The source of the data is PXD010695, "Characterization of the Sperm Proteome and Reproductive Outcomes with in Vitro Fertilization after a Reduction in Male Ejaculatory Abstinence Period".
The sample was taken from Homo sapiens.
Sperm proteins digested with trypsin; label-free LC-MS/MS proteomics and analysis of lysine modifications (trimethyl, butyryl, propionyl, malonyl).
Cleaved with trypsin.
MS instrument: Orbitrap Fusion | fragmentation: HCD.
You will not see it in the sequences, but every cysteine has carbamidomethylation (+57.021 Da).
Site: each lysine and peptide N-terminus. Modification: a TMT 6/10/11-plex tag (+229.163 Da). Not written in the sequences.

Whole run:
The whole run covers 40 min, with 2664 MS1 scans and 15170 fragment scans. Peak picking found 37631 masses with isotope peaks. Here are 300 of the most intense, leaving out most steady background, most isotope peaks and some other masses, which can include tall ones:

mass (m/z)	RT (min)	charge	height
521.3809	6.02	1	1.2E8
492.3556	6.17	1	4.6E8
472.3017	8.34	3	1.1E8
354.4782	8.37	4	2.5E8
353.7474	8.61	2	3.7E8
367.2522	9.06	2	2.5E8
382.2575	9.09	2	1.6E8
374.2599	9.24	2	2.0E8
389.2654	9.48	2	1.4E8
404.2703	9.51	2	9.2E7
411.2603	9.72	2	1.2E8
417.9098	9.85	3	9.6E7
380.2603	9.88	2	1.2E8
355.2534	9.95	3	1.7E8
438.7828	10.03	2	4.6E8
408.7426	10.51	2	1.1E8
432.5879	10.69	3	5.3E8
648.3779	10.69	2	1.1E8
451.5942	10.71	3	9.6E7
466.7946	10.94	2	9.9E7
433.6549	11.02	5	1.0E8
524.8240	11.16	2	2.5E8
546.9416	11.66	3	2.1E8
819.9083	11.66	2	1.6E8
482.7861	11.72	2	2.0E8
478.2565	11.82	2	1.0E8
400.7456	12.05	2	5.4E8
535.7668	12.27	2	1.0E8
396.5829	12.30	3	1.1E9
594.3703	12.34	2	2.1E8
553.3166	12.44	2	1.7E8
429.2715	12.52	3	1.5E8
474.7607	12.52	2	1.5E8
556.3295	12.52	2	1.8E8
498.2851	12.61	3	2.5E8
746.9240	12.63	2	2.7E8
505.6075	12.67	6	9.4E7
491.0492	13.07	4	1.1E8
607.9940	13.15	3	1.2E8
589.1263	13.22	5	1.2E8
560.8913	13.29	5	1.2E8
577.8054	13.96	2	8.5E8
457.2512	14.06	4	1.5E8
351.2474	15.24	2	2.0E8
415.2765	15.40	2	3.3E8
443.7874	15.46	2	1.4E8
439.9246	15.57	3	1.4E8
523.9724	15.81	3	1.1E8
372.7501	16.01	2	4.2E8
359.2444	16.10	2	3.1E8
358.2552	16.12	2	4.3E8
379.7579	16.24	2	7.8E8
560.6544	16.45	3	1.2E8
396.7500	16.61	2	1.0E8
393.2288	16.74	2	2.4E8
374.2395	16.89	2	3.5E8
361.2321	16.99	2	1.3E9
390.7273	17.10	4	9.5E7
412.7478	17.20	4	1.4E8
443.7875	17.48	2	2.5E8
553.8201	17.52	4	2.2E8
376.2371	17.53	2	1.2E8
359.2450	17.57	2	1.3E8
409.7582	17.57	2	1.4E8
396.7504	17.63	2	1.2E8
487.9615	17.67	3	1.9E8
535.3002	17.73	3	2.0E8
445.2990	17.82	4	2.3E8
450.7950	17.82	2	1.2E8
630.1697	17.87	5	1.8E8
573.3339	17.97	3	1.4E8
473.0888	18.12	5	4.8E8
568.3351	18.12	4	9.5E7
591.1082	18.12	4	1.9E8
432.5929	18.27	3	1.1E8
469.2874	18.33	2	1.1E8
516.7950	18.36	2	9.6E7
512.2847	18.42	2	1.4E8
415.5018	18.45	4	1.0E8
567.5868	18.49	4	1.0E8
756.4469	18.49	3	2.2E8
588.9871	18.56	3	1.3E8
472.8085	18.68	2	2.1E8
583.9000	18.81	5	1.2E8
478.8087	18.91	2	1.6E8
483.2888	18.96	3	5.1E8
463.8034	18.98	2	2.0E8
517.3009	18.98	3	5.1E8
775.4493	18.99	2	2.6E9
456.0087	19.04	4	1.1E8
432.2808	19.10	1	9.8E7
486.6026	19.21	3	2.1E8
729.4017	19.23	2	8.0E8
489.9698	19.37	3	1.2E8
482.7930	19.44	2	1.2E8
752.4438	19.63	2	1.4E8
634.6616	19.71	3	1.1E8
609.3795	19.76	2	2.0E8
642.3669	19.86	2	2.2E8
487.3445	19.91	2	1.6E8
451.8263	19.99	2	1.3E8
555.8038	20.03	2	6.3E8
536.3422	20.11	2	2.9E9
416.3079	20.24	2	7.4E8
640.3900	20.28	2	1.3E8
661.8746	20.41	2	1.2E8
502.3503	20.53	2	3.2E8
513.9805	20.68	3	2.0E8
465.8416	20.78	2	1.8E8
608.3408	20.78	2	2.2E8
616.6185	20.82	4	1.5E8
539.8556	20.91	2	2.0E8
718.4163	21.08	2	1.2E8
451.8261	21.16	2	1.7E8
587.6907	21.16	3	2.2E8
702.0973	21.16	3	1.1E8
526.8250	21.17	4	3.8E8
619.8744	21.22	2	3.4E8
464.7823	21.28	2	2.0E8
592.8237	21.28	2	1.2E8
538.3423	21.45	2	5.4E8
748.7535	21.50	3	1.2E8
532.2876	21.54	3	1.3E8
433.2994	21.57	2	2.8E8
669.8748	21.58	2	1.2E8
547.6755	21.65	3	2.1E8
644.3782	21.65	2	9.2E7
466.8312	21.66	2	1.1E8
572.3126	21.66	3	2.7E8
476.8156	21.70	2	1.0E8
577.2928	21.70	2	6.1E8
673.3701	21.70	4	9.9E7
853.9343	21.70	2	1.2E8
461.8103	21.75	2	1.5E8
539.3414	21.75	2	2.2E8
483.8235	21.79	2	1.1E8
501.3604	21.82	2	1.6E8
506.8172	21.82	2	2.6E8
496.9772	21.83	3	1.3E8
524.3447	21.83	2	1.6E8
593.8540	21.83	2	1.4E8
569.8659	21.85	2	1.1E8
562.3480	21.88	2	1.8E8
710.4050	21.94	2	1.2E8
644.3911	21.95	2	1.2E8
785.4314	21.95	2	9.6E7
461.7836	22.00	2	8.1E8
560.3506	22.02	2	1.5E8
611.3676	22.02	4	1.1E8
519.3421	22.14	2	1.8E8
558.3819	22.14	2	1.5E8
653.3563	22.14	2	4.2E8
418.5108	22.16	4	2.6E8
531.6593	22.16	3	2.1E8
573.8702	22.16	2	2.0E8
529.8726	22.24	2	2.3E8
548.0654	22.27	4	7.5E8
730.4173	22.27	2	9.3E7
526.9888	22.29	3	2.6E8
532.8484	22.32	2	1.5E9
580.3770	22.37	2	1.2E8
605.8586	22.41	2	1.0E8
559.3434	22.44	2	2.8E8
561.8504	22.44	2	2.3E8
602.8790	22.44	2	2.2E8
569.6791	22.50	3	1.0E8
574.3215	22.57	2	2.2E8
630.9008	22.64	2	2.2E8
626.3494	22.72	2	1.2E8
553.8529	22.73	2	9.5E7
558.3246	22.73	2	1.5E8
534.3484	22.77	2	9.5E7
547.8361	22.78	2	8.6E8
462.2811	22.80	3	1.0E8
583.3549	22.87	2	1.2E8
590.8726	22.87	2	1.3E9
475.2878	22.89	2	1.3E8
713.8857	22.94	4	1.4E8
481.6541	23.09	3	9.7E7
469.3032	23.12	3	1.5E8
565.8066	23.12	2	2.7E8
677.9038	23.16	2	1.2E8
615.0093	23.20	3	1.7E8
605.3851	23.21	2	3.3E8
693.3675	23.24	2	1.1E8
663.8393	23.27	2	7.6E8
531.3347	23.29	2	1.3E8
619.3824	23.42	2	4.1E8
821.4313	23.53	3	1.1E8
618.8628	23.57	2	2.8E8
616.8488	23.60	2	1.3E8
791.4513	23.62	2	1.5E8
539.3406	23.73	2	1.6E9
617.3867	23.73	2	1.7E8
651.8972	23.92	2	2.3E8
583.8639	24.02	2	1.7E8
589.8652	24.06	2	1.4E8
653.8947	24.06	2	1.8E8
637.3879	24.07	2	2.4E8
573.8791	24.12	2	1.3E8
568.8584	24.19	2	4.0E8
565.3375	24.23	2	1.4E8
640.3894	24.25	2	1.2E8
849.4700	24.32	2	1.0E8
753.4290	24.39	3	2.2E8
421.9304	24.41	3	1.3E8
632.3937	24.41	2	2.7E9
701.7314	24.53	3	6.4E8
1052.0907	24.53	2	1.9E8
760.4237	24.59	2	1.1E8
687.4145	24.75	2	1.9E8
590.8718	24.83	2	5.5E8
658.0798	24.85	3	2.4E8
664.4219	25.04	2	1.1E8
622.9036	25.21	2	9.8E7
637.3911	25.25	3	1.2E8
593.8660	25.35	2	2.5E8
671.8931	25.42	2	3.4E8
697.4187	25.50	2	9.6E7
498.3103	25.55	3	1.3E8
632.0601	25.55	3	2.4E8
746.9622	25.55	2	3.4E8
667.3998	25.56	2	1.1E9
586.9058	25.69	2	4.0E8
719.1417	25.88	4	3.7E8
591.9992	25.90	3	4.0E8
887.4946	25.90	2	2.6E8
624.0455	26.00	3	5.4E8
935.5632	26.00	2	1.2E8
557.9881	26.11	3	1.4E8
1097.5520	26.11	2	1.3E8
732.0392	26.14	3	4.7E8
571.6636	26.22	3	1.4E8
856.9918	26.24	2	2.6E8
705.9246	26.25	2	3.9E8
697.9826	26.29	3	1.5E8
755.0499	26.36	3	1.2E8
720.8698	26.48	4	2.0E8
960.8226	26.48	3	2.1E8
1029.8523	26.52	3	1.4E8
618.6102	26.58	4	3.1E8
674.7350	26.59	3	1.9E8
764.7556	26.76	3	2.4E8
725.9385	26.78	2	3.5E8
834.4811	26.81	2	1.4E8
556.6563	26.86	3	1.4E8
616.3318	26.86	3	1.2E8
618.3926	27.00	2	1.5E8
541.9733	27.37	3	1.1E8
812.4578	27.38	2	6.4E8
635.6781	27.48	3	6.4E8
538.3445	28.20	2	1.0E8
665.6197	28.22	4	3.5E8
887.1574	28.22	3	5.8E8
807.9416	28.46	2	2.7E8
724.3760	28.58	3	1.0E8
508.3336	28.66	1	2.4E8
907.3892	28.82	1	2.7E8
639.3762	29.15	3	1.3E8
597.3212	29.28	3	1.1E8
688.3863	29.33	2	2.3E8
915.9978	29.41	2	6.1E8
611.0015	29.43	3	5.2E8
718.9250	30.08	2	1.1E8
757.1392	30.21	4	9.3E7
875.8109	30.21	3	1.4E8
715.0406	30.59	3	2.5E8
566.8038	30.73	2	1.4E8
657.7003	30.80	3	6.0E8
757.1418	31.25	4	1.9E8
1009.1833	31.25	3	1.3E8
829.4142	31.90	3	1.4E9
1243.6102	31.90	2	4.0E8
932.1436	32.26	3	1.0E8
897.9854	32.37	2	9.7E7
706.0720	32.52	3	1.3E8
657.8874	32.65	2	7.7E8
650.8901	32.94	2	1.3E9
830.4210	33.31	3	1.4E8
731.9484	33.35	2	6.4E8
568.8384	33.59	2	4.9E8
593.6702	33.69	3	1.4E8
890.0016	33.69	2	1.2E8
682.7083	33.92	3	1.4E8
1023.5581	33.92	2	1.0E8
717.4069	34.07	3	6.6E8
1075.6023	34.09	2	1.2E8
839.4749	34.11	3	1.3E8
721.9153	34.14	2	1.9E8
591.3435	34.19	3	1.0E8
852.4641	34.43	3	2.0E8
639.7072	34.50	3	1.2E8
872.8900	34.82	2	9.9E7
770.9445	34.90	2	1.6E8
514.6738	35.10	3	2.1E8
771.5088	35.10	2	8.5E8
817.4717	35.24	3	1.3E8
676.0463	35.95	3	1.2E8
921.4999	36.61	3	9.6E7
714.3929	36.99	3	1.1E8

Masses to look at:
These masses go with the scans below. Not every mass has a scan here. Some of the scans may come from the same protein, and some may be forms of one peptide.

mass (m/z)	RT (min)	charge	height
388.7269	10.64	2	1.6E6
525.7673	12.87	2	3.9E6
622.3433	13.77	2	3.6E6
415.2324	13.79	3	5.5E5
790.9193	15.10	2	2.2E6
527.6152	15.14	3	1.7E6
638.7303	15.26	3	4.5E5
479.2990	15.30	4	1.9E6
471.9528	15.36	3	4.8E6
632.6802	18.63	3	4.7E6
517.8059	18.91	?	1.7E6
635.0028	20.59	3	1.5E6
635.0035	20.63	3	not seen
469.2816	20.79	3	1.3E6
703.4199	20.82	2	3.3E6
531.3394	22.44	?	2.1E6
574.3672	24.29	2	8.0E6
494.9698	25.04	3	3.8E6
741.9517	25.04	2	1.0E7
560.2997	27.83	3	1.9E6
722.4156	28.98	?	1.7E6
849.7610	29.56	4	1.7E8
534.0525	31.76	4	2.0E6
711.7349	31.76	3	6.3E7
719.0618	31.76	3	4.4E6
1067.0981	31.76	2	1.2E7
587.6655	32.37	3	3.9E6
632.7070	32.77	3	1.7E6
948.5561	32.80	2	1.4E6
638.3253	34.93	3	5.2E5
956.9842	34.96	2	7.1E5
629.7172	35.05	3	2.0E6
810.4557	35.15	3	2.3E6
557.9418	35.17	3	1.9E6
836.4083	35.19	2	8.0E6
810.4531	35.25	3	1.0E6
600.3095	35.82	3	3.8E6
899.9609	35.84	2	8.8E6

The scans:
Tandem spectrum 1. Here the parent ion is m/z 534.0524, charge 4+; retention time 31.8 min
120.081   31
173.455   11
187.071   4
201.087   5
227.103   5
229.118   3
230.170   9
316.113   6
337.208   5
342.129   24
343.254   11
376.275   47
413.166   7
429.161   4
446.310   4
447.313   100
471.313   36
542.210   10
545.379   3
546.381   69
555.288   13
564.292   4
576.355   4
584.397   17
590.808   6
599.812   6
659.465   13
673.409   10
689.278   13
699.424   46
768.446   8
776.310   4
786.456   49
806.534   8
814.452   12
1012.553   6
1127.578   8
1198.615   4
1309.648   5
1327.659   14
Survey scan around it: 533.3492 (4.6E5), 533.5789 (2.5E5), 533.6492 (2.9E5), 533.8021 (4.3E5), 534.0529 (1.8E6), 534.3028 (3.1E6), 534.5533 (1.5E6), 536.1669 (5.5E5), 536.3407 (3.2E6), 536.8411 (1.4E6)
Fragment assignments: 120.081 -> imm F | 187.071 -> int. DA | 201.087 -> int. AE | 227.103 -> int. PE | 229.118 -> int. LD | 230.170 -> intact tag | 316.113 -> int. EDA | 342.129 -> int. PED | 343.254 -> b_1 | 376.275 -> y_1 | 413.166 -> int. PEDA | 429.161 -> int. DSPE | 447.313 -> y_2 | 471.313 -> b_2 | 542.210 -> int. PEDAE | 546.381 -> y_3 | 584.397 -> b_3 | 659.465 -> y_4 | 689.278 -> int. PEDAEF | 699.424 -> b_4 | 768.446 -> b_5-H2O | 786.456 -> b_5 | 806.534 -> y_5 | 1012.553 -> b_7 | 1127.578 -> b_8 | 1198.615 -> b_9 | 1309.648 -> b_10-H2O | 1327.659 -> b_10
Top candidate: LQLDSPEDAEFIVAK (prob. 0.99)
Source protein: 26S proteasome non-ATPase regulatory subunit 3 (PSMD3, O43242)

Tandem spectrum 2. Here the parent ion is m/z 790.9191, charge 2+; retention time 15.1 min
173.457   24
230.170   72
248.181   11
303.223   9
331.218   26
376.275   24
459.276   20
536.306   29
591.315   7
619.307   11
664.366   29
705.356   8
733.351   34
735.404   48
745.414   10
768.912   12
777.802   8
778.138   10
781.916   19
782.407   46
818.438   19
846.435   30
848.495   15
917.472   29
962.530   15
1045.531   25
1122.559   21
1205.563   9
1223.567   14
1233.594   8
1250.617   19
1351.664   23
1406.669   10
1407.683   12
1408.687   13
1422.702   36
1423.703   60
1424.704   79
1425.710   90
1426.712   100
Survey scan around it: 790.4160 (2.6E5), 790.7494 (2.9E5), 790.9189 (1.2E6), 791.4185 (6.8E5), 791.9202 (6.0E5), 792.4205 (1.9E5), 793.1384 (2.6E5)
Fragment assignments: 230.170 -> intact tag | 303.223 -> a_1 | 331.218 -> b_1 | 376.275 -> y_1 | 459.276 -> b_2 | 536.306 -> y_2 | 591.315 -> a_3 | 619.307 -> b_3 | 664.366 -> y_3 | 705.356 -> a_4 | 733.351 -> b_4 | 735.404 -> y_4 | 781.916 -> precursor-H2O^2 | 782.407 -> precursor-NH3^2 | 818.438 -> a_5 | 846.435 -> b_5 | 848.495 -> y_5 | 917.472 -> b_6 | 962.530 -> y_6 | 1045.531 -> b_7 | 1122.559 -> y_7 | 1205.563 -> b_8 | 1233.594 -> y_8-NH3 | 1250.617 -> y_8
Top candidate: TQCNIAQCK (prob. 0.99)
Source protein: Dynein axonemal heavy chain 10 (DNAH10, Q8IVF4)

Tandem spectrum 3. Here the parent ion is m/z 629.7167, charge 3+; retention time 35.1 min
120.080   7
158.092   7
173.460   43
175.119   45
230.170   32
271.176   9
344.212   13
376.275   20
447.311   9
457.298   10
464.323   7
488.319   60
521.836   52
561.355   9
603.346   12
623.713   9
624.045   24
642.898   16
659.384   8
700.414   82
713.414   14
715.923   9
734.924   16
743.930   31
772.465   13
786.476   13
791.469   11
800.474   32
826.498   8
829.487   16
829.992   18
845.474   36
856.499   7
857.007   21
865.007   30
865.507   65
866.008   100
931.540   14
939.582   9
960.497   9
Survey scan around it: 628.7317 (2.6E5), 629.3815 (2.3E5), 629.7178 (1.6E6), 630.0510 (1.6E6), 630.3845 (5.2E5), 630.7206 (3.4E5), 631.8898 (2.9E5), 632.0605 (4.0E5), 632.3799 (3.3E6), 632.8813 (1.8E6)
Fragment assignments: 158.092 -> y_1-NH3 | 175.119 -> y_1 | 230.170 -> intact tag | 271.176 -> y_2-NH3 | 344.212 -> b_1 | 457.298 -> b_2 | 464.323 -> b_4^2 | 488.319 -> y_4 | 521.836 -> b_5^2 | 603.346 -> y_5 | 623.713 -> precursor-H2O^3 | 624.045 -> precursor-NH3^3 | 642.898 -> b_7^2 | 659.384 -> y_9^2 | 700.414 -> b_8^2 | 715.923 -> y_10^2 | 734.924 -> b_9-H2O^2 | 743.930 -> b_9^2 | 772.465 -> y_11^2 | 791.469 -> b_10-H2O^2 | 800.474 -> b_10^2 | 845.474 -> y_7 | 857.007 -> b_11^2 | 960.497 -> y_8
Top candidate: NLLKDLEDSLLR (prob. 0.99)
Source protein: Dynein axonemal heavy chain 10 (DNAH10, Q8IVF4)

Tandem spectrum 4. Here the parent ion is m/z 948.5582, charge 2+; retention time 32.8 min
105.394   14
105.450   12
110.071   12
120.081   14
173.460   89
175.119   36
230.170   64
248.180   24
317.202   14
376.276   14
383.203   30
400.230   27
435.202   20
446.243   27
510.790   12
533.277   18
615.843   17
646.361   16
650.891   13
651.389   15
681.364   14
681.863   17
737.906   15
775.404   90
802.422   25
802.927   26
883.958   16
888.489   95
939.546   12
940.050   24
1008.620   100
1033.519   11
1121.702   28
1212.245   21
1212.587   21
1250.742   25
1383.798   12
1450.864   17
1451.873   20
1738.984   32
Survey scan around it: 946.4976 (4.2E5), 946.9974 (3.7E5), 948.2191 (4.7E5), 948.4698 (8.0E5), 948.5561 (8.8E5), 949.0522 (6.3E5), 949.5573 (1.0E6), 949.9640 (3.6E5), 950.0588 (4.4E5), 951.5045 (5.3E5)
Fragment assignments: 175.119 -> y_1 | 230.170 -> intact tag | 317.202 -> b_1 | 383.203 -> y_3-NH3 | 400.230 -> y_3 | 446.243 -> b_2 | 533.277 -> b_3 | 646.361 -> b_4 | 775.404 -> b_5 | 888.489 -> b_6 | 939.546 -> precursor-H2O^2 | 940.050 -> precursor-H2O^2 13C | 1008.620 -> y_9 | 1121.702 -> y_10 | 1250.742 -> y_11 | 1383.798 -> b_11 | 1450.864 -> y_13 | 1451.873 -> y_13 13C
Top candidate: SESLEIPISVVLPQR (prob. 0.99)
Source protein: Protein chibby homolog 2 (CBY2, Q8NA61)

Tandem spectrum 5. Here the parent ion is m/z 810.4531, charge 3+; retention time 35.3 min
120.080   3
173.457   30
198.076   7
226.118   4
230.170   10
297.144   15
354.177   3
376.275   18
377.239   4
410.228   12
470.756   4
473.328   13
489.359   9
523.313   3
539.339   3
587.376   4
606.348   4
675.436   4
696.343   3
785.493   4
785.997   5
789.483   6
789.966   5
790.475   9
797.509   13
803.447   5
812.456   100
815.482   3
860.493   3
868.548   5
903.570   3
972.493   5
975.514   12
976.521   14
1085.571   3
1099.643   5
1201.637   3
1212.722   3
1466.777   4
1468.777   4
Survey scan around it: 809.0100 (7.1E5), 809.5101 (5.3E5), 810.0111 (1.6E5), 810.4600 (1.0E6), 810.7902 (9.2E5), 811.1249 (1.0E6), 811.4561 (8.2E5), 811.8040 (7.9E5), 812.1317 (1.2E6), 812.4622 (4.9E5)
Fragment assignments: 120.080 -> imm F | 230.170 -> intact tag | 376.275 -> y_1 | 377.239 -> b_1 | 489.359 -> y_2 | 587.376 -> b_3 | 675.436 -> y_3 | 789.483 -> y_4 | 860.493 -> b_5 | 975.514 -> b_6 | 976.521 -> b_6 13C
Top candidate: FPLCIDPQQQALNWIK (prob. 0.99)
Source protein: Dynein axonemal heavy chain 10 (DNAH10, Q8IVF4)

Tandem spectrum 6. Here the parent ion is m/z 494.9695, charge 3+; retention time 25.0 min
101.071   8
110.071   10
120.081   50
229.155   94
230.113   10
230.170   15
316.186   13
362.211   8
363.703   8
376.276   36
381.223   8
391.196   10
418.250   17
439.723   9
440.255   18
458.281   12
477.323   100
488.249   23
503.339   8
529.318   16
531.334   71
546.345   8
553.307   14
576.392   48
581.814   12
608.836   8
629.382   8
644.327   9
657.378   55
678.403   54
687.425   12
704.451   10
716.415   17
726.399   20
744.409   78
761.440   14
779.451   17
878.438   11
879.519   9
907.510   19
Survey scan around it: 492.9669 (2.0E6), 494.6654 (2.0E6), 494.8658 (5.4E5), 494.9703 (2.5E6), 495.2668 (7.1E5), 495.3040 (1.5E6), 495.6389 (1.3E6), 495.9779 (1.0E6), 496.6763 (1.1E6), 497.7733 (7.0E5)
Fragment assignments: 101.071 -> imm Q | 120.081 -> imm F | 230.113 -> int. TQ | 230.170 -> intact tag | 362.211 -> int. TLF | 376.276 -> y_1 | 418.250 -> b_2 | 477.323 -> y_2 | 503.339 -> a_3 | 531.334 -> b_3 | 576.392 -> y_3 | 678.403 -> b_4 | 687.425 -> y_4-NH3 | 704.451 -> y_4 | 761.440 -> b_5-H2O | 779.451 -> b_5 | 879.519 -> a_6 | 907.510 -> b_6
Top candidate: STLFTQVTK (prob. 0.99)
Source protein: Dynein axonemal heavy chain 10 (DNAH10, Q8IVF4)

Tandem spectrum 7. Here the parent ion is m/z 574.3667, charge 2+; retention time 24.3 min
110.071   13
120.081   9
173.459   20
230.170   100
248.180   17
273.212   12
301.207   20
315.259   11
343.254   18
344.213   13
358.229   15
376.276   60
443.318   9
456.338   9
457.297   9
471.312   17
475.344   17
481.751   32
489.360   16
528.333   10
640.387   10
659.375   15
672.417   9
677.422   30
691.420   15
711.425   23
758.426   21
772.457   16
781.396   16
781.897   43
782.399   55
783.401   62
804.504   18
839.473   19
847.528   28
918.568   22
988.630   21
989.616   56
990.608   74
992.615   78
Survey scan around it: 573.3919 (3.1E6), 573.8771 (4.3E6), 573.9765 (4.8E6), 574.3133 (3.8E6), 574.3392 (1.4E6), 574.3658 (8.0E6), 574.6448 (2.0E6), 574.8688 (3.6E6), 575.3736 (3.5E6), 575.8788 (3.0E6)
Fragment assignments: 230.170 -> intact tag | 273.212 -> a_1 | 301.207 -> b_1 | 358.229 -> b_2 | 376.276 -> y_1 | 443.318 -> a_3 | 471.312 -> b_3 | 489.360 -> y_2 | 528.333 -> b_4 | 659.375 -> b_5 | 677.422 -> y_4 | 772.457 -> b_6 | 847.528 -> y_6
Top candidate: AGLGMLK (prob. 0.99)
Source protein: Dynein axonemal heavy chain 10 (DNAH10, Q8IVF4)

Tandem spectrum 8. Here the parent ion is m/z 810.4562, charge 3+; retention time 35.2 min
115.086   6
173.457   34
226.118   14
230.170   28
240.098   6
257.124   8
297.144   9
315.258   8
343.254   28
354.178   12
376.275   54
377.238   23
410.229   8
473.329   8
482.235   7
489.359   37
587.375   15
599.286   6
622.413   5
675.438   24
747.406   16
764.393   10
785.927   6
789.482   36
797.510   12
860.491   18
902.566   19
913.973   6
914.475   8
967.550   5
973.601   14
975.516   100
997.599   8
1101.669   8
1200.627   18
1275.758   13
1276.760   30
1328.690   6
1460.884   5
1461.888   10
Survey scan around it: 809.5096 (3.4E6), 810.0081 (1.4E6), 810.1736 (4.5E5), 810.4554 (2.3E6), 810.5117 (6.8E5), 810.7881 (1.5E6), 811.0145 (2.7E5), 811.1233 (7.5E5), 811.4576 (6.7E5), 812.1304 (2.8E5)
Same precursor as scan 5 and at about the same time. Recurring here: scan 5's b_1, b_3, b_5, b_6, y_1, y_2, y_3 and y_4.
Fragment assignments: 226.118 -> int. PQ | 230.170 -> intact tag | 257.124 -> int. QQ | 354.178 -> int. PQQ | 376.275 -> y_1 | 377.238 -> b_1 | 482.235 -> int. PQQQ | 489.359 -> y_2 | 587.375 -> b_3 | 599.286 -> int. PLCID | 675.438 -> y_3 | 747.406 -> b_4 | 789.482 -> y_4 | 860.491 -> b_5 | 902.566 -> y_5 | 973.601 -> y_6 | 975.516 -> b_6 | 1101.669 -> y_7 | 1200.627 -> b_8 | 1328.690 -> b_9
Top candidate: FPLCIDPQQQALNWIK (prob. 0.99)
Source protein: Dynein axonemal heavy chain 10 (DNAH10, Q8IVF4)

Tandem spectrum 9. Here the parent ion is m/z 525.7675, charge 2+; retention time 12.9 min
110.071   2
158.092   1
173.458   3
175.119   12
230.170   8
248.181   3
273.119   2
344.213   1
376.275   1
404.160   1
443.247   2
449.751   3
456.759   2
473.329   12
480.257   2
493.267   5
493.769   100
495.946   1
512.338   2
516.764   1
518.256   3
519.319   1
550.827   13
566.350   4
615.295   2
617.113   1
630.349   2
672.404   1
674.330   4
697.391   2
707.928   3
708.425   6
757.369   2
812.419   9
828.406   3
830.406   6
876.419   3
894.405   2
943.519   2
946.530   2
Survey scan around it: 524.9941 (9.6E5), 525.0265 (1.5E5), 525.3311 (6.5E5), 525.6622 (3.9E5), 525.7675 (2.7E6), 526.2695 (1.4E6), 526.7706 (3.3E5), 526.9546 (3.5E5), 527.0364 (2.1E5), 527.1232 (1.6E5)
Fragment assignments: 158.092 -> y_1-NH3 | 175.119 -> y_1 | 230.170 -> intact tag | 273.119 -> y_2-NH3 | 404.160 -> y_3-NH3 | 493.769 -> precursor-CH4SO^2 | 516.764 -> precursor-H2O^2 | 566.350 -> b_4-CH4SO | 630.349 -> b_4 | 674.330 -> y_6 | 697.391 -> b_5-CH4SO | 812.419 -> b_6-CH4SO | 876.419 -> b_6
Top candidate: M[Oxidation]GPVMDR (prob. 0.90)
Source protein: Heterogeneous nuclear ribonucleoprotein M (HNRNPM, P52272)

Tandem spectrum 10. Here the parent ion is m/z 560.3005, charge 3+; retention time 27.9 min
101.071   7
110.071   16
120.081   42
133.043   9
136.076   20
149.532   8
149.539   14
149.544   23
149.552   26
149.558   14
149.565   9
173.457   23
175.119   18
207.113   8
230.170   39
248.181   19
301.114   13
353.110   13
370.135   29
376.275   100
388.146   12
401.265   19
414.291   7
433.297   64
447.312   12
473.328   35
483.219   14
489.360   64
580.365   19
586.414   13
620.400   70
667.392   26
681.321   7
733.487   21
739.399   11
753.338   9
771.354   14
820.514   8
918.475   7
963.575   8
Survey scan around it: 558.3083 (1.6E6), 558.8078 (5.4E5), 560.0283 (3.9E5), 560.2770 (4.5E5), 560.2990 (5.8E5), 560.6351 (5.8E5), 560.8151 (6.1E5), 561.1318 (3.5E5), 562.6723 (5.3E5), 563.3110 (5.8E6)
Fragment assignments: nothing assigned
Top candidate: unknown

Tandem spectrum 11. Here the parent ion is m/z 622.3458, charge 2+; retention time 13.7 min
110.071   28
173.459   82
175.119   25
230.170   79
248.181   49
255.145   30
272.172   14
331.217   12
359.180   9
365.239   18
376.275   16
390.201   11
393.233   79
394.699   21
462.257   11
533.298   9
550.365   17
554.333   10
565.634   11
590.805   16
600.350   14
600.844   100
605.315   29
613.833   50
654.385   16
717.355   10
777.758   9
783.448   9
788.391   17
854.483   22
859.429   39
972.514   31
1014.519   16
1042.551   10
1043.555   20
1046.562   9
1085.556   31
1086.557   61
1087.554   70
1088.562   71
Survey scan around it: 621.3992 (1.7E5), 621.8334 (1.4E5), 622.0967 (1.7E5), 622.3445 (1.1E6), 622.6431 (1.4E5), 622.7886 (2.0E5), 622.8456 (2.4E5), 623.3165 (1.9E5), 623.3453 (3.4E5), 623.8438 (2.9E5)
Fragment assignments: 175.119 -> y_1 | 230.170 -> intact tag | 255.145 -> y_2-NH3 | 272.172 -> y_2 | 390.201 -> b_1 | 613.833 -> precursor-NH3^2 | 717.355 -> b_4 | 783.448 -> y_7 | 788.391 -> b_5 | 854.483 -> y_8 | 859.429 -> b_6 | 972.514 -> b_7
Top candidate: CAQQAALPR (prob. 0.99)
Source protein: Protein chibby homolog 2 (CBY2, Q8NA61)

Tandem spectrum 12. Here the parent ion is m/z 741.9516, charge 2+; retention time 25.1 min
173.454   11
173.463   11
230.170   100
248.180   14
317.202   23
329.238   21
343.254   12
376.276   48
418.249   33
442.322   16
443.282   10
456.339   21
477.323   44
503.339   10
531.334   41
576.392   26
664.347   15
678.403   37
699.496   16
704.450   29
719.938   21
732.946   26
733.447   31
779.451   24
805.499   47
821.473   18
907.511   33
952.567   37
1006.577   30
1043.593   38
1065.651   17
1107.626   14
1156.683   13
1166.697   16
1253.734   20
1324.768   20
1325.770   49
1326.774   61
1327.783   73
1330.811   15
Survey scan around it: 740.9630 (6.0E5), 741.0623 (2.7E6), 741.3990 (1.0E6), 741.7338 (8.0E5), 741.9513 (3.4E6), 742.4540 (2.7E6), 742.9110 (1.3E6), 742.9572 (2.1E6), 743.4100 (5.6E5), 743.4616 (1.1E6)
The same neutral mass as scan 6, at another charge and at about the same time. Recurring here: scan 6's b_3, b_4, b_5, b_6, y_1, y_2, y_3 and y_4.
Fragment assignments: 230.170 -> intact tag | 317.202 -> b_1 | 376.276 -> y_1 | 418.249 -> b_2 | 477.323 -> y_2 | 503.339 -> a_3 | 531.334 -> b_3 | 576.392 -> y_3 | 678.403 -> b_4 | 704.450 -> y_4 | 732.946 -> precursor-H2O^2 | 733.447 -> precursor-H2O^2 13C | 779.451 -> b_5 | 805.499 -> y_5 | 907.511 -> b_6 | 952.567 -> y_6 | 1006.577 -> b_7 | 1065.651 -> y_7 | 1107.626 -> b_8 | 1166.697 -> y_8
Top candidate: STLFTQVTK (prob. 0.99)
Source protein: Dynein axonemal heavy chain 10 (DNAH10, Q8IVF4)

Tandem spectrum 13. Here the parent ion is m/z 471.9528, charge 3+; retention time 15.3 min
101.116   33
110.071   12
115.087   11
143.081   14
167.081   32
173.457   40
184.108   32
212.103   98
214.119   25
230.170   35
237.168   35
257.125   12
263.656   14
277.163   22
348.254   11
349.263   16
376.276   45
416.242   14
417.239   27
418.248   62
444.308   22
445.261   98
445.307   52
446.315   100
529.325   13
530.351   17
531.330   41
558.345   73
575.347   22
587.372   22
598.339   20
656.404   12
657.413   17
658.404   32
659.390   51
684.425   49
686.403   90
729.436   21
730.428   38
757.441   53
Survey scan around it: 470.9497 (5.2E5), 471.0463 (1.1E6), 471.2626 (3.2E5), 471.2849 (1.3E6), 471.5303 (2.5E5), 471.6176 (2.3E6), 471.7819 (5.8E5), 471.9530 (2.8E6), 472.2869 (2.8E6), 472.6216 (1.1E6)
Fragment assignments: 230.170 -> intact tag | 376.276 -> y_1 | 445.261 -> b_2 | 530.351 -> a_3 | 558.345 -> b_3 | 657.413 -> b_4 | 686.403 -> y_3 | 757.441 -> y_4
Top candidate: QSLVAFYK (prob. 0.90)
Source protein: Unhealthy ribosome biogenesis protein 2 homolog (URB2, Q14146)

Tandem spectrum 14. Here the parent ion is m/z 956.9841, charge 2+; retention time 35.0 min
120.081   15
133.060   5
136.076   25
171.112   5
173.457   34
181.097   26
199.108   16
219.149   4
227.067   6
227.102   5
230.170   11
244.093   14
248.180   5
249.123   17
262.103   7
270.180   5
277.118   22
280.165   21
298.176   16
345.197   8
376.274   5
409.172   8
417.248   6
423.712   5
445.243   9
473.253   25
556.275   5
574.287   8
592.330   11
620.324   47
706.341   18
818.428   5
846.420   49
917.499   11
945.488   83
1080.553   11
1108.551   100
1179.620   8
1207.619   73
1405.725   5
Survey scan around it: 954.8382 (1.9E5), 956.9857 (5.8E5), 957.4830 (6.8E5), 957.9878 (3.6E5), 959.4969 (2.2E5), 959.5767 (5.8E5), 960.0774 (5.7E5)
Fragment assignments: 120.081 -> imm F | 133.060 -> y_1 | 136.076 -> imm Y | 171.112 -> int. PT-CO | 181.097 -> int. PT-H2O | 199.108 -> int. PT | 227.102 -> int. PE | 230.170 -> intact tag | 244.093 -> y_2-H2O | 249.123 -> int. FE-CO | 262.103 -> y_2 | 277.118 -> int. FE | 280.165 -> int. VPT-H2O | 298.176 -> int. VPT | 345.197 -> b_1 | 409.172 -> y_3 | 445.243 -> int. PTVF | 473.253 -> b_2 | 574.287 -> int. PTVFE | 592.330 -> a_3 | 620.324 -> b_3 | 706.341 -> y_6 | 818.428 -> a_5 | 846.420 -> b_5 | 917.499 -> a_6 | 945.488 -> b_6 | 1080.553 -> a_7 | 1108.551 -> b_7 | 1179.620 -> a_8 | 1207.619 -> b_8 | 1405.725 -> b_10
Top candidate: DQFPEVYVPTVFEN (prob. 0.99)
Source protein: Rho-related GTP-binding protein RhoC (RHOC, P08134) (or a close relative)

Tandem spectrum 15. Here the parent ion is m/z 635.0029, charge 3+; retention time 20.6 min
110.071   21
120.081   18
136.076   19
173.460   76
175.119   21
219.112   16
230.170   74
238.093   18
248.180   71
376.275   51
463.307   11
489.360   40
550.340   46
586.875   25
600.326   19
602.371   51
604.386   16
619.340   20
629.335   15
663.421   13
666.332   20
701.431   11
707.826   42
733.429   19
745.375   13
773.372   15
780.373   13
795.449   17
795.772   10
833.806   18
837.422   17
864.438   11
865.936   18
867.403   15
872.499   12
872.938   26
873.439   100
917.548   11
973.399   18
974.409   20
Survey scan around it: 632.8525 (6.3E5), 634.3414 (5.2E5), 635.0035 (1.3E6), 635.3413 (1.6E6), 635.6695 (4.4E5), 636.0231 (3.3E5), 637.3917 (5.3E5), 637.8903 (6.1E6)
Fragment assignments: 120.081 -> imm F | 136.076 -> imm Y | 230.170 -> intact tag | 376.275 -> y_1 | 489.360 -> y_2 | 604.386 -> y_3 | 619.340 -> y_8^2 | 666.332 -> b_4 | 707.826 -> b_10^2 | 733.429 -> y_4 | 780.373 -> b_5 | 867.403 -> b_6 | 872.499 -> y_5-NH3
Top candidate: GYSENSFREDLK (prob. 0.98)
Source protein: Dynein axonemal heavy chain 10 (DNAH10, Q8IVF4)

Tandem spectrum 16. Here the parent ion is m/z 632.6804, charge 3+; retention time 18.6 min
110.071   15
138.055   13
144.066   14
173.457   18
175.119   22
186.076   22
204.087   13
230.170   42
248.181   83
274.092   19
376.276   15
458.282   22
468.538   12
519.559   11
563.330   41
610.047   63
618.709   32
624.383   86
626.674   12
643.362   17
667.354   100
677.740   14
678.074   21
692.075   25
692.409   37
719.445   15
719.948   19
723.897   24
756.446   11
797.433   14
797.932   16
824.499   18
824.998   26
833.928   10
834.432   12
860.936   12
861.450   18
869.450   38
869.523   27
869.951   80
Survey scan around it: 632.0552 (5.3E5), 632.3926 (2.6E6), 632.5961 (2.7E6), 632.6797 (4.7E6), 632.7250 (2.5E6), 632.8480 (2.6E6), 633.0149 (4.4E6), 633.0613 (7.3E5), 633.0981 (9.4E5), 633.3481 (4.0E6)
Fragment assignments: 175.119 -> y_1 | 230.170 -> intact tag | 563.330 -> y_4 | 626.674 -> precursor-H2O^3 | 667.354 -> b_8^2 | 723.897 -> b_9^2 | 797.433 -> b_10^2 | 797.932 -> b_10^2 13C
Top candidate: SEETKGQDIFQR (prob. 0.90)
Source protein: DnaJ homolog subfamily C member 13 (DNAJC13, O75165)

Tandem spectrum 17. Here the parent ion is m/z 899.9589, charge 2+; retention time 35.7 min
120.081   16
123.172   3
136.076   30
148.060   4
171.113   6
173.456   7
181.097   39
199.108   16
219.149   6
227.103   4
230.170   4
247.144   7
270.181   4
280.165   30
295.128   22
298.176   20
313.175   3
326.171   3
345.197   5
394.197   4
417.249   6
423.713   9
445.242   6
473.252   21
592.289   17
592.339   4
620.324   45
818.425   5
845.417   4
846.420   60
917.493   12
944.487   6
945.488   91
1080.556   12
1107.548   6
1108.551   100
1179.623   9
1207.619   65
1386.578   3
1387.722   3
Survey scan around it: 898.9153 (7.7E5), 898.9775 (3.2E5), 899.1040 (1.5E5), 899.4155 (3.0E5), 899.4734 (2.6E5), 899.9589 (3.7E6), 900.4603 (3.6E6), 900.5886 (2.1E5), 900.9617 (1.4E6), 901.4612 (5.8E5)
Relative to scan 14, the neutral mass is about 114.05 Da lighter. Recurring here: that scan's b_1, b_2, b_3, b_5, b_6, b_7 and b_8. Shifted by that mass: that scan's y_3 to 295.128 (y_2 here).
Fragment assignments: 120.081 -> imm F | 136.076 -> imm Y | 148.060 -> y_1 | 171.113 -> int. PT-CO | 181.097 -> int. PT-H2O | 199.108 -> int. PT | 219.149 -> int. VF-CO | 227.103 -> int. PE | 230.170 -> intact tag | 247.144 -> int. VF | 280.165 -> int. VPT-H2O | 295.128 -> y_2 | 298.176 -> int. VPT | 326.171 -> int. PEV | 345.197 -> b_1 | 394.197 -> y_3 | 445.242 -> int. PTVF | 473.252 -> b_2 | 620.324 -> b_3 | 818.425 -> a_5 | 846.420 -> b_5 | 917.493 -> a_6 | 945.488 -> b_6 | 1080.556 -> a_7 | 1108.551 -> b_7 | 1179.623 -> a_8 | 1207.619 -> b_8
Top candidate: DQFPEVYVPTVFE (prob. 0.99)
Source protein: Rho-related GTP-binding protein RhoC (RHOC, P08134) (or a close relative)

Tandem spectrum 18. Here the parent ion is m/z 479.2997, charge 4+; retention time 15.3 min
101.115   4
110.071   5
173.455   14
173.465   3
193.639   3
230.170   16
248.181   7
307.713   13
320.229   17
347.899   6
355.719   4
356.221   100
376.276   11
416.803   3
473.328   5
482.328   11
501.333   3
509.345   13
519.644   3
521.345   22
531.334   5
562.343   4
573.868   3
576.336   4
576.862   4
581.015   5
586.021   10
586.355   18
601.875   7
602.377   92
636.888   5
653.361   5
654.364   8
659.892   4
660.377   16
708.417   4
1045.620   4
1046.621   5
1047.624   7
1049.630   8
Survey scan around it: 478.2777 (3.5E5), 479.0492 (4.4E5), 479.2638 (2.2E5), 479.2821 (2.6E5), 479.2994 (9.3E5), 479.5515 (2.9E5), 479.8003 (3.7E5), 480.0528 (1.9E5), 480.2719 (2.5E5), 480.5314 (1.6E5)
Fragment assignments: 193.639 -> b_1^2 | 230.170 -> intact tag | 356.221 -> b_4^2 | 376.276 -> y_1 | 416.803 -> y_3^2 | 482.328 -> b_2-NH3 | 509.345 -> y_5^2 | 573.868 -> y_6^2 | 602.377 -> y_7^2 | 659.892 -> y_8^2 | 708.417 -> y_9^2
Top candidate: RIPN[Deamidated]GEANVKK (prob. 0.99)
Source protein: Serine/threonine-protein kinase STK11 (STK11, Q15831)

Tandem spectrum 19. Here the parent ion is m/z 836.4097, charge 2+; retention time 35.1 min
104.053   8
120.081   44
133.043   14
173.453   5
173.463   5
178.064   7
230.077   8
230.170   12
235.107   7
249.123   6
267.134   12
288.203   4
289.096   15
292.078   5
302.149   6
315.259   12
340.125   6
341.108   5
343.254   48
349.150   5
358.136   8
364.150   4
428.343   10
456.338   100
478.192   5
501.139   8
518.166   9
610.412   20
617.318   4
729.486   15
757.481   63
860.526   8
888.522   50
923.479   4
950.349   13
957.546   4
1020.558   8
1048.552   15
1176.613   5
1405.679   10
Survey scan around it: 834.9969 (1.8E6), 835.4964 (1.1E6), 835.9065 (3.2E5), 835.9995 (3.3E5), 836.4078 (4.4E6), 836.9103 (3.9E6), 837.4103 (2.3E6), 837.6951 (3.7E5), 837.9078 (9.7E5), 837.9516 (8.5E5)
Fragment assignments: 104.053 -> imm M | 120.081 -> imm F | 133.043 -> imm C(cam) | 230.077 -> int. GGD | 230.170 -> intact tag | 249.123 -> y_2-H2O | 267.134 -> y_2 | 289.096 -> int. CQ | 292.078 -> int. MC | 302.149 -> int. PGF | 315.259 -> a_1 | 343.254 -> b_1 | 358.136 -> int. QGGD | 364.150 -> y_3-H2O | 428.343 -> a_2 | 456.338 -> b_2 | 478.192 -> y_5-H2O | 610.412 -> b_4 | 729.486 -> a_5 | 757.481 -> b_5 | 860.526 -> a_6 | 888.522 -> b_6 | 1020.558 -> a_7 | 1048.552 -> b_7 | 1176.613 -> b_8 | 1405.679 -> b_11
Top candidate: IIPGFMCQGGDFT (prob. 0.99)
Source protein: Peptidyl-prolyl cis-trans isomerase A (PPIA, P62937) (or a close relative)

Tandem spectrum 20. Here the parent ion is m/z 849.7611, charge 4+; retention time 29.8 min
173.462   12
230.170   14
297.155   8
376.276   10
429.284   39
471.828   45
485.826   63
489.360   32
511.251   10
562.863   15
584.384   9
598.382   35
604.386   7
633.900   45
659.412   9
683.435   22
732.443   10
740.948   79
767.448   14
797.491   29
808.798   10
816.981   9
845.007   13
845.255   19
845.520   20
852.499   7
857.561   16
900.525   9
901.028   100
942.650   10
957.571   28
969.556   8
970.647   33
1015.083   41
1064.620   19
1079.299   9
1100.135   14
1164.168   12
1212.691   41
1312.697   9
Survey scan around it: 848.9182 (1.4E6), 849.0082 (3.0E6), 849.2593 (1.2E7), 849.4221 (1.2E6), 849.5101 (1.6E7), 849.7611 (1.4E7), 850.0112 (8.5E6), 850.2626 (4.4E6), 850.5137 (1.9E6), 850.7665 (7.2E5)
Fragment assignments: nothing assigned
Top candidate: no peptide assigned

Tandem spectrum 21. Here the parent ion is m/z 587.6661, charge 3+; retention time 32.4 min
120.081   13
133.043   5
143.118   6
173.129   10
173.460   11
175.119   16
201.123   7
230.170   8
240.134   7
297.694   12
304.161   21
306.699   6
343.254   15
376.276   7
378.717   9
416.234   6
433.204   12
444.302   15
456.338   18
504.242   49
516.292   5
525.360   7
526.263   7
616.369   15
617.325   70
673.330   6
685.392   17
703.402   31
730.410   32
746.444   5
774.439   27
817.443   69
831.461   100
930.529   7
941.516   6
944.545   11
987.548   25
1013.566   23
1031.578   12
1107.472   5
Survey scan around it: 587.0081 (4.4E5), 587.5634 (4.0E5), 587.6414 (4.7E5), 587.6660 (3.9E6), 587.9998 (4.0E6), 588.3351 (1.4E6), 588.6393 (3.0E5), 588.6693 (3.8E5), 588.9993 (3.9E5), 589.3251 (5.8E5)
Fragment assignments: 133.043 -> imm C(cam) | 173.129 -> int. LS-CO | 175.119 -> y_1 | 201.123 -> int. LS | 230.170 -> intact tag | 304.161 -> y_2 | 343.254 -> b_1 | 433.204 -> y_3 | 456.338 -> b_2 | 504.242 -> y_4 | 616.369 -> b_3 | 617.325 -> y_5 | 685.392 -> b_4-H2O | 703.402 -> b_4 | 730.410 -> y_6 | 746.444 -> a_5 | 774.439 -> b_5 | 817.443 -> y_7 | 831.461 -> b_6 | 930.529 -> y_8 | 944.545 -> b_7 | 987.548 -> y_9 | 1013.566 -> b_8-H2O | 1031.578 -> b_8
Top candidate: IICSAGLSLLAEER (prob. 0.99)
Source protein: N-terminal Xaa-Pro-Lys N-methyltransferase 1 (NTMT1, Q9BV86)

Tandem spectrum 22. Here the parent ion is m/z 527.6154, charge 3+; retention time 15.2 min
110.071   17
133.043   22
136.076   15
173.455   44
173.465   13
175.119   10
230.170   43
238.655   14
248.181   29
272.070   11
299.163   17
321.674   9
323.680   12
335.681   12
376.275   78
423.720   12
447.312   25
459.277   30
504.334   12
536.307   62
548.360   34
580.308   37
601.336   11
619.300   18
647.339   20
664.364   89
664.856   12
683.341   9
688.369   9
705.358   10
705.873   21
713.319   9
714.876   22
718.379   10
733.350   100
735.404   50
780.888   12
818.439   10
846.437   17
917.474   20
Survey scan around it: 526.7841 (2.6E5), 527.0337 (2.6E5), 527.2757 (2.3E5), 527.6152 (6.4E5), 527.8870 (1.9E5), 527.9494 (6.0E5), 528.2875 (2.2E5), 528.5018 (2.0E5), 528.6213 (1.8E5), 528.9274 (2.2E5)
The same neutral mass as scan 2, at another charge and at about the same time. Shared peaks include that scan's b_3, b_4, b_5, b_6, y_1, y_2, y_3 and y_4.
Fragment assignments: 133.043 -> imm C(cam) | 230.170 -> intact tag | 376.275 -> y_1 | 459.277 -> b_2 | 536.307 -> y_2 | 619.300 -> b_3 | 647.339 -> y_3-NH3 | 664.364 -> y_3 | 705.358 -> a_4 | 718.379 -> y_4-NH3 | 733.350 -> b_4 | 735.404 -> y_4 | 818.439 -> a_5 | 846.437 -> b_5 | 917.474 -> b_6
Top candidate: TQCNIAQCK (prob. 0.99)
Source protein: Dynein axonemal heavy chain 10 (DNAH10, Q8IVF4)

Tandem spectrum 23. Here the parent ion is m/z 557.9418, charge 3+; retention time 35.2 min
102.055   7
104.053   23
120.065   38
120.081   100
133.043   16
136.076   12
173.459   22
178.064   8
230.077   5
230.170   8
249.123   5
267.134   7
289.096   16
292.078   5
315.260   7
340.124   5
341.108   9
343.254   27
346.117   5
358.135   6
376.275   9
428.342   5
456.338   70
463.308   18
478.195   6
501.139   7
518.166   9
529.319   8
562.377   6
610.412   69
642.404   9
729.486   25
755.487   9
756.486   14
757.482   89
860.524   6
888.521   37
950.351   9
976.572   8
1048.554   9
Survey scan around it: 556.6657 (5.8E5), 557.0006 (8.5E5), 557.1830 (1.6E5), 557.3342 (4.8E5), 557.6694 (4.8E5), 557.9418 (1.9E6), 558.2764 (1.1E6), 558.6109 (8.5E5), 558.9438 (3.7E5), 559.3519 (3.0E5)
The same neutral mass as scan 19, at another charge and at about the same time. The peaks in common include that scan's b_1, b_2, b_4, b_5, b_6, b_7 and y_2.
Fragment assignments: 102.055 -> y_1-H2O | 104.053 -> imm M | 120.065 -> y_1 | 120.081 -> imm F | 133.043 -> imm C(cam) | 230.077 -> int. GGD | 230.170 -> intact tag | 249.123 -> y_2-H2O | 267.134 -> y_2 | 289.096 -> int. CQ | 292.078 -> int. MC | 315.260 -> a_1 | 343.254 -> b_1 | 346.117 -> int. CQG | 358.135 -> int. QGGD | 428.342 -> a_2 | 456.338 -> b_2 | 478.195 -> y_5-H2O | 610.412 -> b_4 | 729.486 -> a_5 | 757.482 -> b_5 | 860.524 -> a_6 | 888.521 -> b_6 | 1048.554 -> b_7
Top candidate: IIPGFMCQGGDFT (prob. 0.99)
Source protein: Peptidyl-prolyl cis-trans isomerase A (PPIA, P62937) (or a close relative)

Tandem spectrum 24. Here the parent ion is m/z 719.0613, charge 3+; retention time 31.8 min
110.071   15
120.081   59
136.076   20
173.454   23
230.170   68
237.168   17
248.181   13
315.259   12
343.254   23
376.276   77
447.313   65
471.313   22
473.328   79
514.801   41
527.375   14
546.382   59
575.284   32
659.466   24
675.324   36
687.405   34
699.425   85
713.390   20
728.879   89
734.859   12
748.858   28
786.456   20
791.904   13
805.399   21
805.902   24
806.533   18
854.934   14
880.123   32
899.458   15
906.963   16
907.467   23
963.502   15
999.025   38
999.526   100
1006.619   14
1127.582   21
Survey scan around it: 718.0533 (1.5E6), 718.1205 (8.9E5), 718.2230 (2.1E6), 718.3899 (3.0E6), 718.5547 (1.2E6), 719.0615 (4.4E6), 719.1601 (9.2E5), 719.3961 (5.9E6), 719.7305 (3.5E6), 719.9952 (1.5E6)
Against scan 1, this peptide measures about 21.98 Da heavier. Recurring here: that scan's b_2, b_4, b_5, y_1, y_2, y_3, y_4 and y_5.
Fragment assignments: 120.081 -> imm F | 230.170 -> intact tag | 315.259 -> a_1 | 343.254 -> b_1 | 376.276 -> y_1 | 447.313 -> y_2 | 471.313 -> b_2 | 546.382 -> y_3 | 659.466 -> y_4 | 699.425 -> b_4 | 713.390 -> precursor-NH3^3 | 728.879 -> y_11^2 | 786.456 -> b_5 | 806.533 -> y_5 | 906.963 -> y_14^2 | 907.467 -> y_14^2 13C | 1006.619 -> y_7
Top candidate: LQLDSPEDAEFIVAK + a sodium ion in place of a proton (+21.982 Da) (site open) (prob. 0.90)
Source protein: 26S proteasome non-ATPase regulatory subunit 3 (PSMD3, O43242)

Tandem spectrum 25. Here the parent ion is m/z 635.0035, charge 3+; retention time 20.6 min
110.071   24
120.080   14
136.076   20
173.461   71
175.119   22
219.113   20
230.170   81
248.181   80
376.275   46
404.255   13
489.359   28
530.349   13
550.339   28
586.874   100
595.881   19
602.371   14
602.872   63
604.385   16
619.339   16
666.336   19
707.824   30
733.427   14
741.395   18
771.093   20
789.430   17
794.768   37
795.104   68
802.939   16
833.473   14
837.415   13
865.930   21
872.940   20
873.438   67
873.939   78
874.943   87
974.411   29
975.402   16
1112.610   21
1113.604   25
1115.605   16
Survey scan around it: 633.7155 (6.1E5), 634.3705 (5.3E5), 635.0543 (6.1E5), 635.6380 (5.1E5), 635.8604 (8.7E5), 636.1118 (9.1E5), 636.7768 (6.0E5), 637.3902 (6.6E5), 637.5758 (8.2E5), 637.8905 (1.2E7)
Same precursor as scan 15 and at about the same time. The peaks in common include scan 15's b_10^2, y_1, y_2, y_3, y_4 and y_8^2.
Fragment assignments: 120.080 -> imm F | 136.076 -> imm Y | 230.170 -> intact tag | 376.275 -> y_1 | 489.359 -> y_2 | 604.385 -> y_3 | 619.339 -> y_8^2 | 707.824 -> b_10^2 | 733.427 -> y_4
Top candidate: GYSENSFREDLK (prob. 0.90)
Source protein: Dynein axonemal heavy chain 10 (DNAH10, Q8IVF4)

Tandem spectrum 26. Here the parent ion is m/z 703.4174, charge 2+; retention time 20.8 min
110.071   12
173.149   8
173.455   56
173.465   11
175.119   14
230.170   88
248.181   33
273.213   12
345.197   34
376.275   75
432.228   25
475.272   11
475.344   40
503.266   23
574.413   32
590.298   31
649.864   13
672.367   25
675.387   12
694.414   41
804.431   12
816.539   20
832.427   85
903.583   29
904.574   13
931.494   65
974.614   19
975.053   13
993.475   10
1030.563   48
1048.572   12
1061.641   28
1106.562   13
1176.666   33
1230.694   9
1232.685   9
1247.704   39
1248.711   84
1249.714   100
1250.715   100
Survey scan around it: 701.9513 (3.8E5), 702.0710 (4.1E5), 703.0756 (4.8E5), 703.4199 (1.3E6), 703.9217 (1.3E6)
Fragment assignments: 230.170 -> intact tag | 345.197 -> b_1 | 376.275 -> y_1 | 432.228 -> b_2 | 475.272 -> a_3 | 475.344 -> y_2 | 503.266 -> b_3 | 574.413 -> y_3 | 590.298 -> b_4 | 694.414 -> precursor-H2O^2 | 804.431 -> a_6 | 816.539 -> y_5 | 832.427 -> b_6 | 931.494 -> b_7 | 974.614 -> y_7 | 1030.563 -> b_8 | 1061.641 -> y_8
Top candidate: DSASLEVVK (prob. 0.99)
Source protein: Protein chibby homolog 2 (CBY2, Q8NA61)

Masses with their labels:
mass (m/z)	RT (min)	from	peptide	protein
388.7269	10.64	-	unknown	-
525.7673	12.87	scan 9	M[Oxidation]GPVMDR	HNRNPM
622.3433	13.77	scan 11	CAQQAALPR	CBY2
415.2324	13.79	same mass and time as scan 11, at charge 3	CAQQAALPR	CBY2
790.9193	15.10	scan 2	TQCNIAQCK	DNAH10
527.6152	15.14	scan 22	TQCNIAQCK	DNAH10
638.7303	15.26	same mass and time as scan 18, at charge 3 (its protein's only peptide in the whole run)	RIPN[Deamidated]GEANVKK	STK11 (rests on one peptide)
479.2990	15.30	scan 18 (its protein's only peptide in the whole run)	RIPN[Deamidated]GEANVKK	STK11 (rests on one peptide)
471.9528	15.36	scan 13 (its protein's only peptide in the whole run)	QSLVAFYK	URB2 (rests on one peptide)
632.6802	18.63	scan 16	SEETKGQDIFQR	DNAJC13
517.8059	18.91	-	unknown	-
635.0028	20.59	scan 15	GYSENSFREDLK	DNAH10
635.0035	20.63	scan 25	GYSENSFREDLK	DNAH10
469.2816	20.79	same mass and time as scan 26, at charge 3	DSASLEVVK	CBY2
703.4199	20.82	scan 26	DSASLEVVK	CBY2
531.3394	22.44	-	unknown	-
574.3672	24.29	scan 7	AGLGMLK	DNAH10
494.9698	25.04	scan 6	STLFTQVTK	DNAH10
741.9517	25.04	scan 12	STLFTQVTK	DNAH10
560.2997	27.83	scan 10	unknown	-
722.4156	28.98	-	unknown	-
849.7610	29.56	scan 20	unknown	-
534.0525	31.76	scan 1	LQLDSPEDAEFIVAK	PSMD3
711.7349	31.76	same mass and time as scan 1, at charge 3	LQLDSPEDAEFIVAK	PSMD3
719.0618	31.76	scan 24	LQLDSPEDAEFIVAK with a sodium ion in place of a proton (+21.982 Da) (unlocalised)	PSMD3
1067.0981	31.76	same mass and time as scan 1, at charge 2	LQLDSPEDAEFIVAK	PSMD3
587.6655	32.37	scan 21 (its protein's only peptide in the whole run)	IICSAGLSLLAEER	NTMT1 (rests on one peptide)
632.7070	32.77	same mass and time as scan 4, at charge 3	SESLEIPISVVLPQR	CBY2
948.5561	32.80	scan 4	SESLEIPISVVLPQR	CBY2
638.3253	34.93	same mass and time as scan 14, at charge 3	DQFPEVYVPTVFEN	RHOC (or a close relative)
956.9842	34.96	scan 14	DQFPEVYVPTVFEN	RHOC (or a close relative)
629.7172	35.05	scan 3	NLLKDLEDSLLR	DNAH10
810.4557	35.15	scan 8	FPLCIDPQQQALNWIK	DNAH10
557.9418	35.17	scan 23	IIPGFMCQGGDFT	PPIA (or a close relative)
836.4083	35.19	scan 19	IIPGFMCQGGDFT	PPIA (or a close relative)
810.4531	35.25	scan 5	FPLCIDPQQQALNWIK	DNAH10
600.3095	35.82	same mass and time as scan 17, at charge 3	DQFPEVYVPTVFE	RHOC (or a close relative)
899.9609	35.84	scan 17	DQFPEVYVPTVFE	RHOC (or a close relative)

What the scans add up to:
- Scans 2, 3, 5, 6, 7, 8, 12, 15, 22 and 25: 6 peptides of Dynein axonemal heavy chain 10 (DNAH10, Q8IVF4). These scans cover residues 2832-2843, 3037-3045, 3233-3239, 3432-3447, 3587-3598 and 4353-4361 of its 4471 residues.
- Scans 4, 11 and 26: 3 peptides of Protein chibby homolog 2 (CBY2, Q8NA61). These scans cover residues 39-53, 71-79 and 222-230 of its 448 residues.
- Scans 14 and 17: 2 peptides of Rho-related GTP-binding protein RhoC (RHOC, P08134). These scans cover residues 28-41 of its 193 residues. Each could also come from a close relative.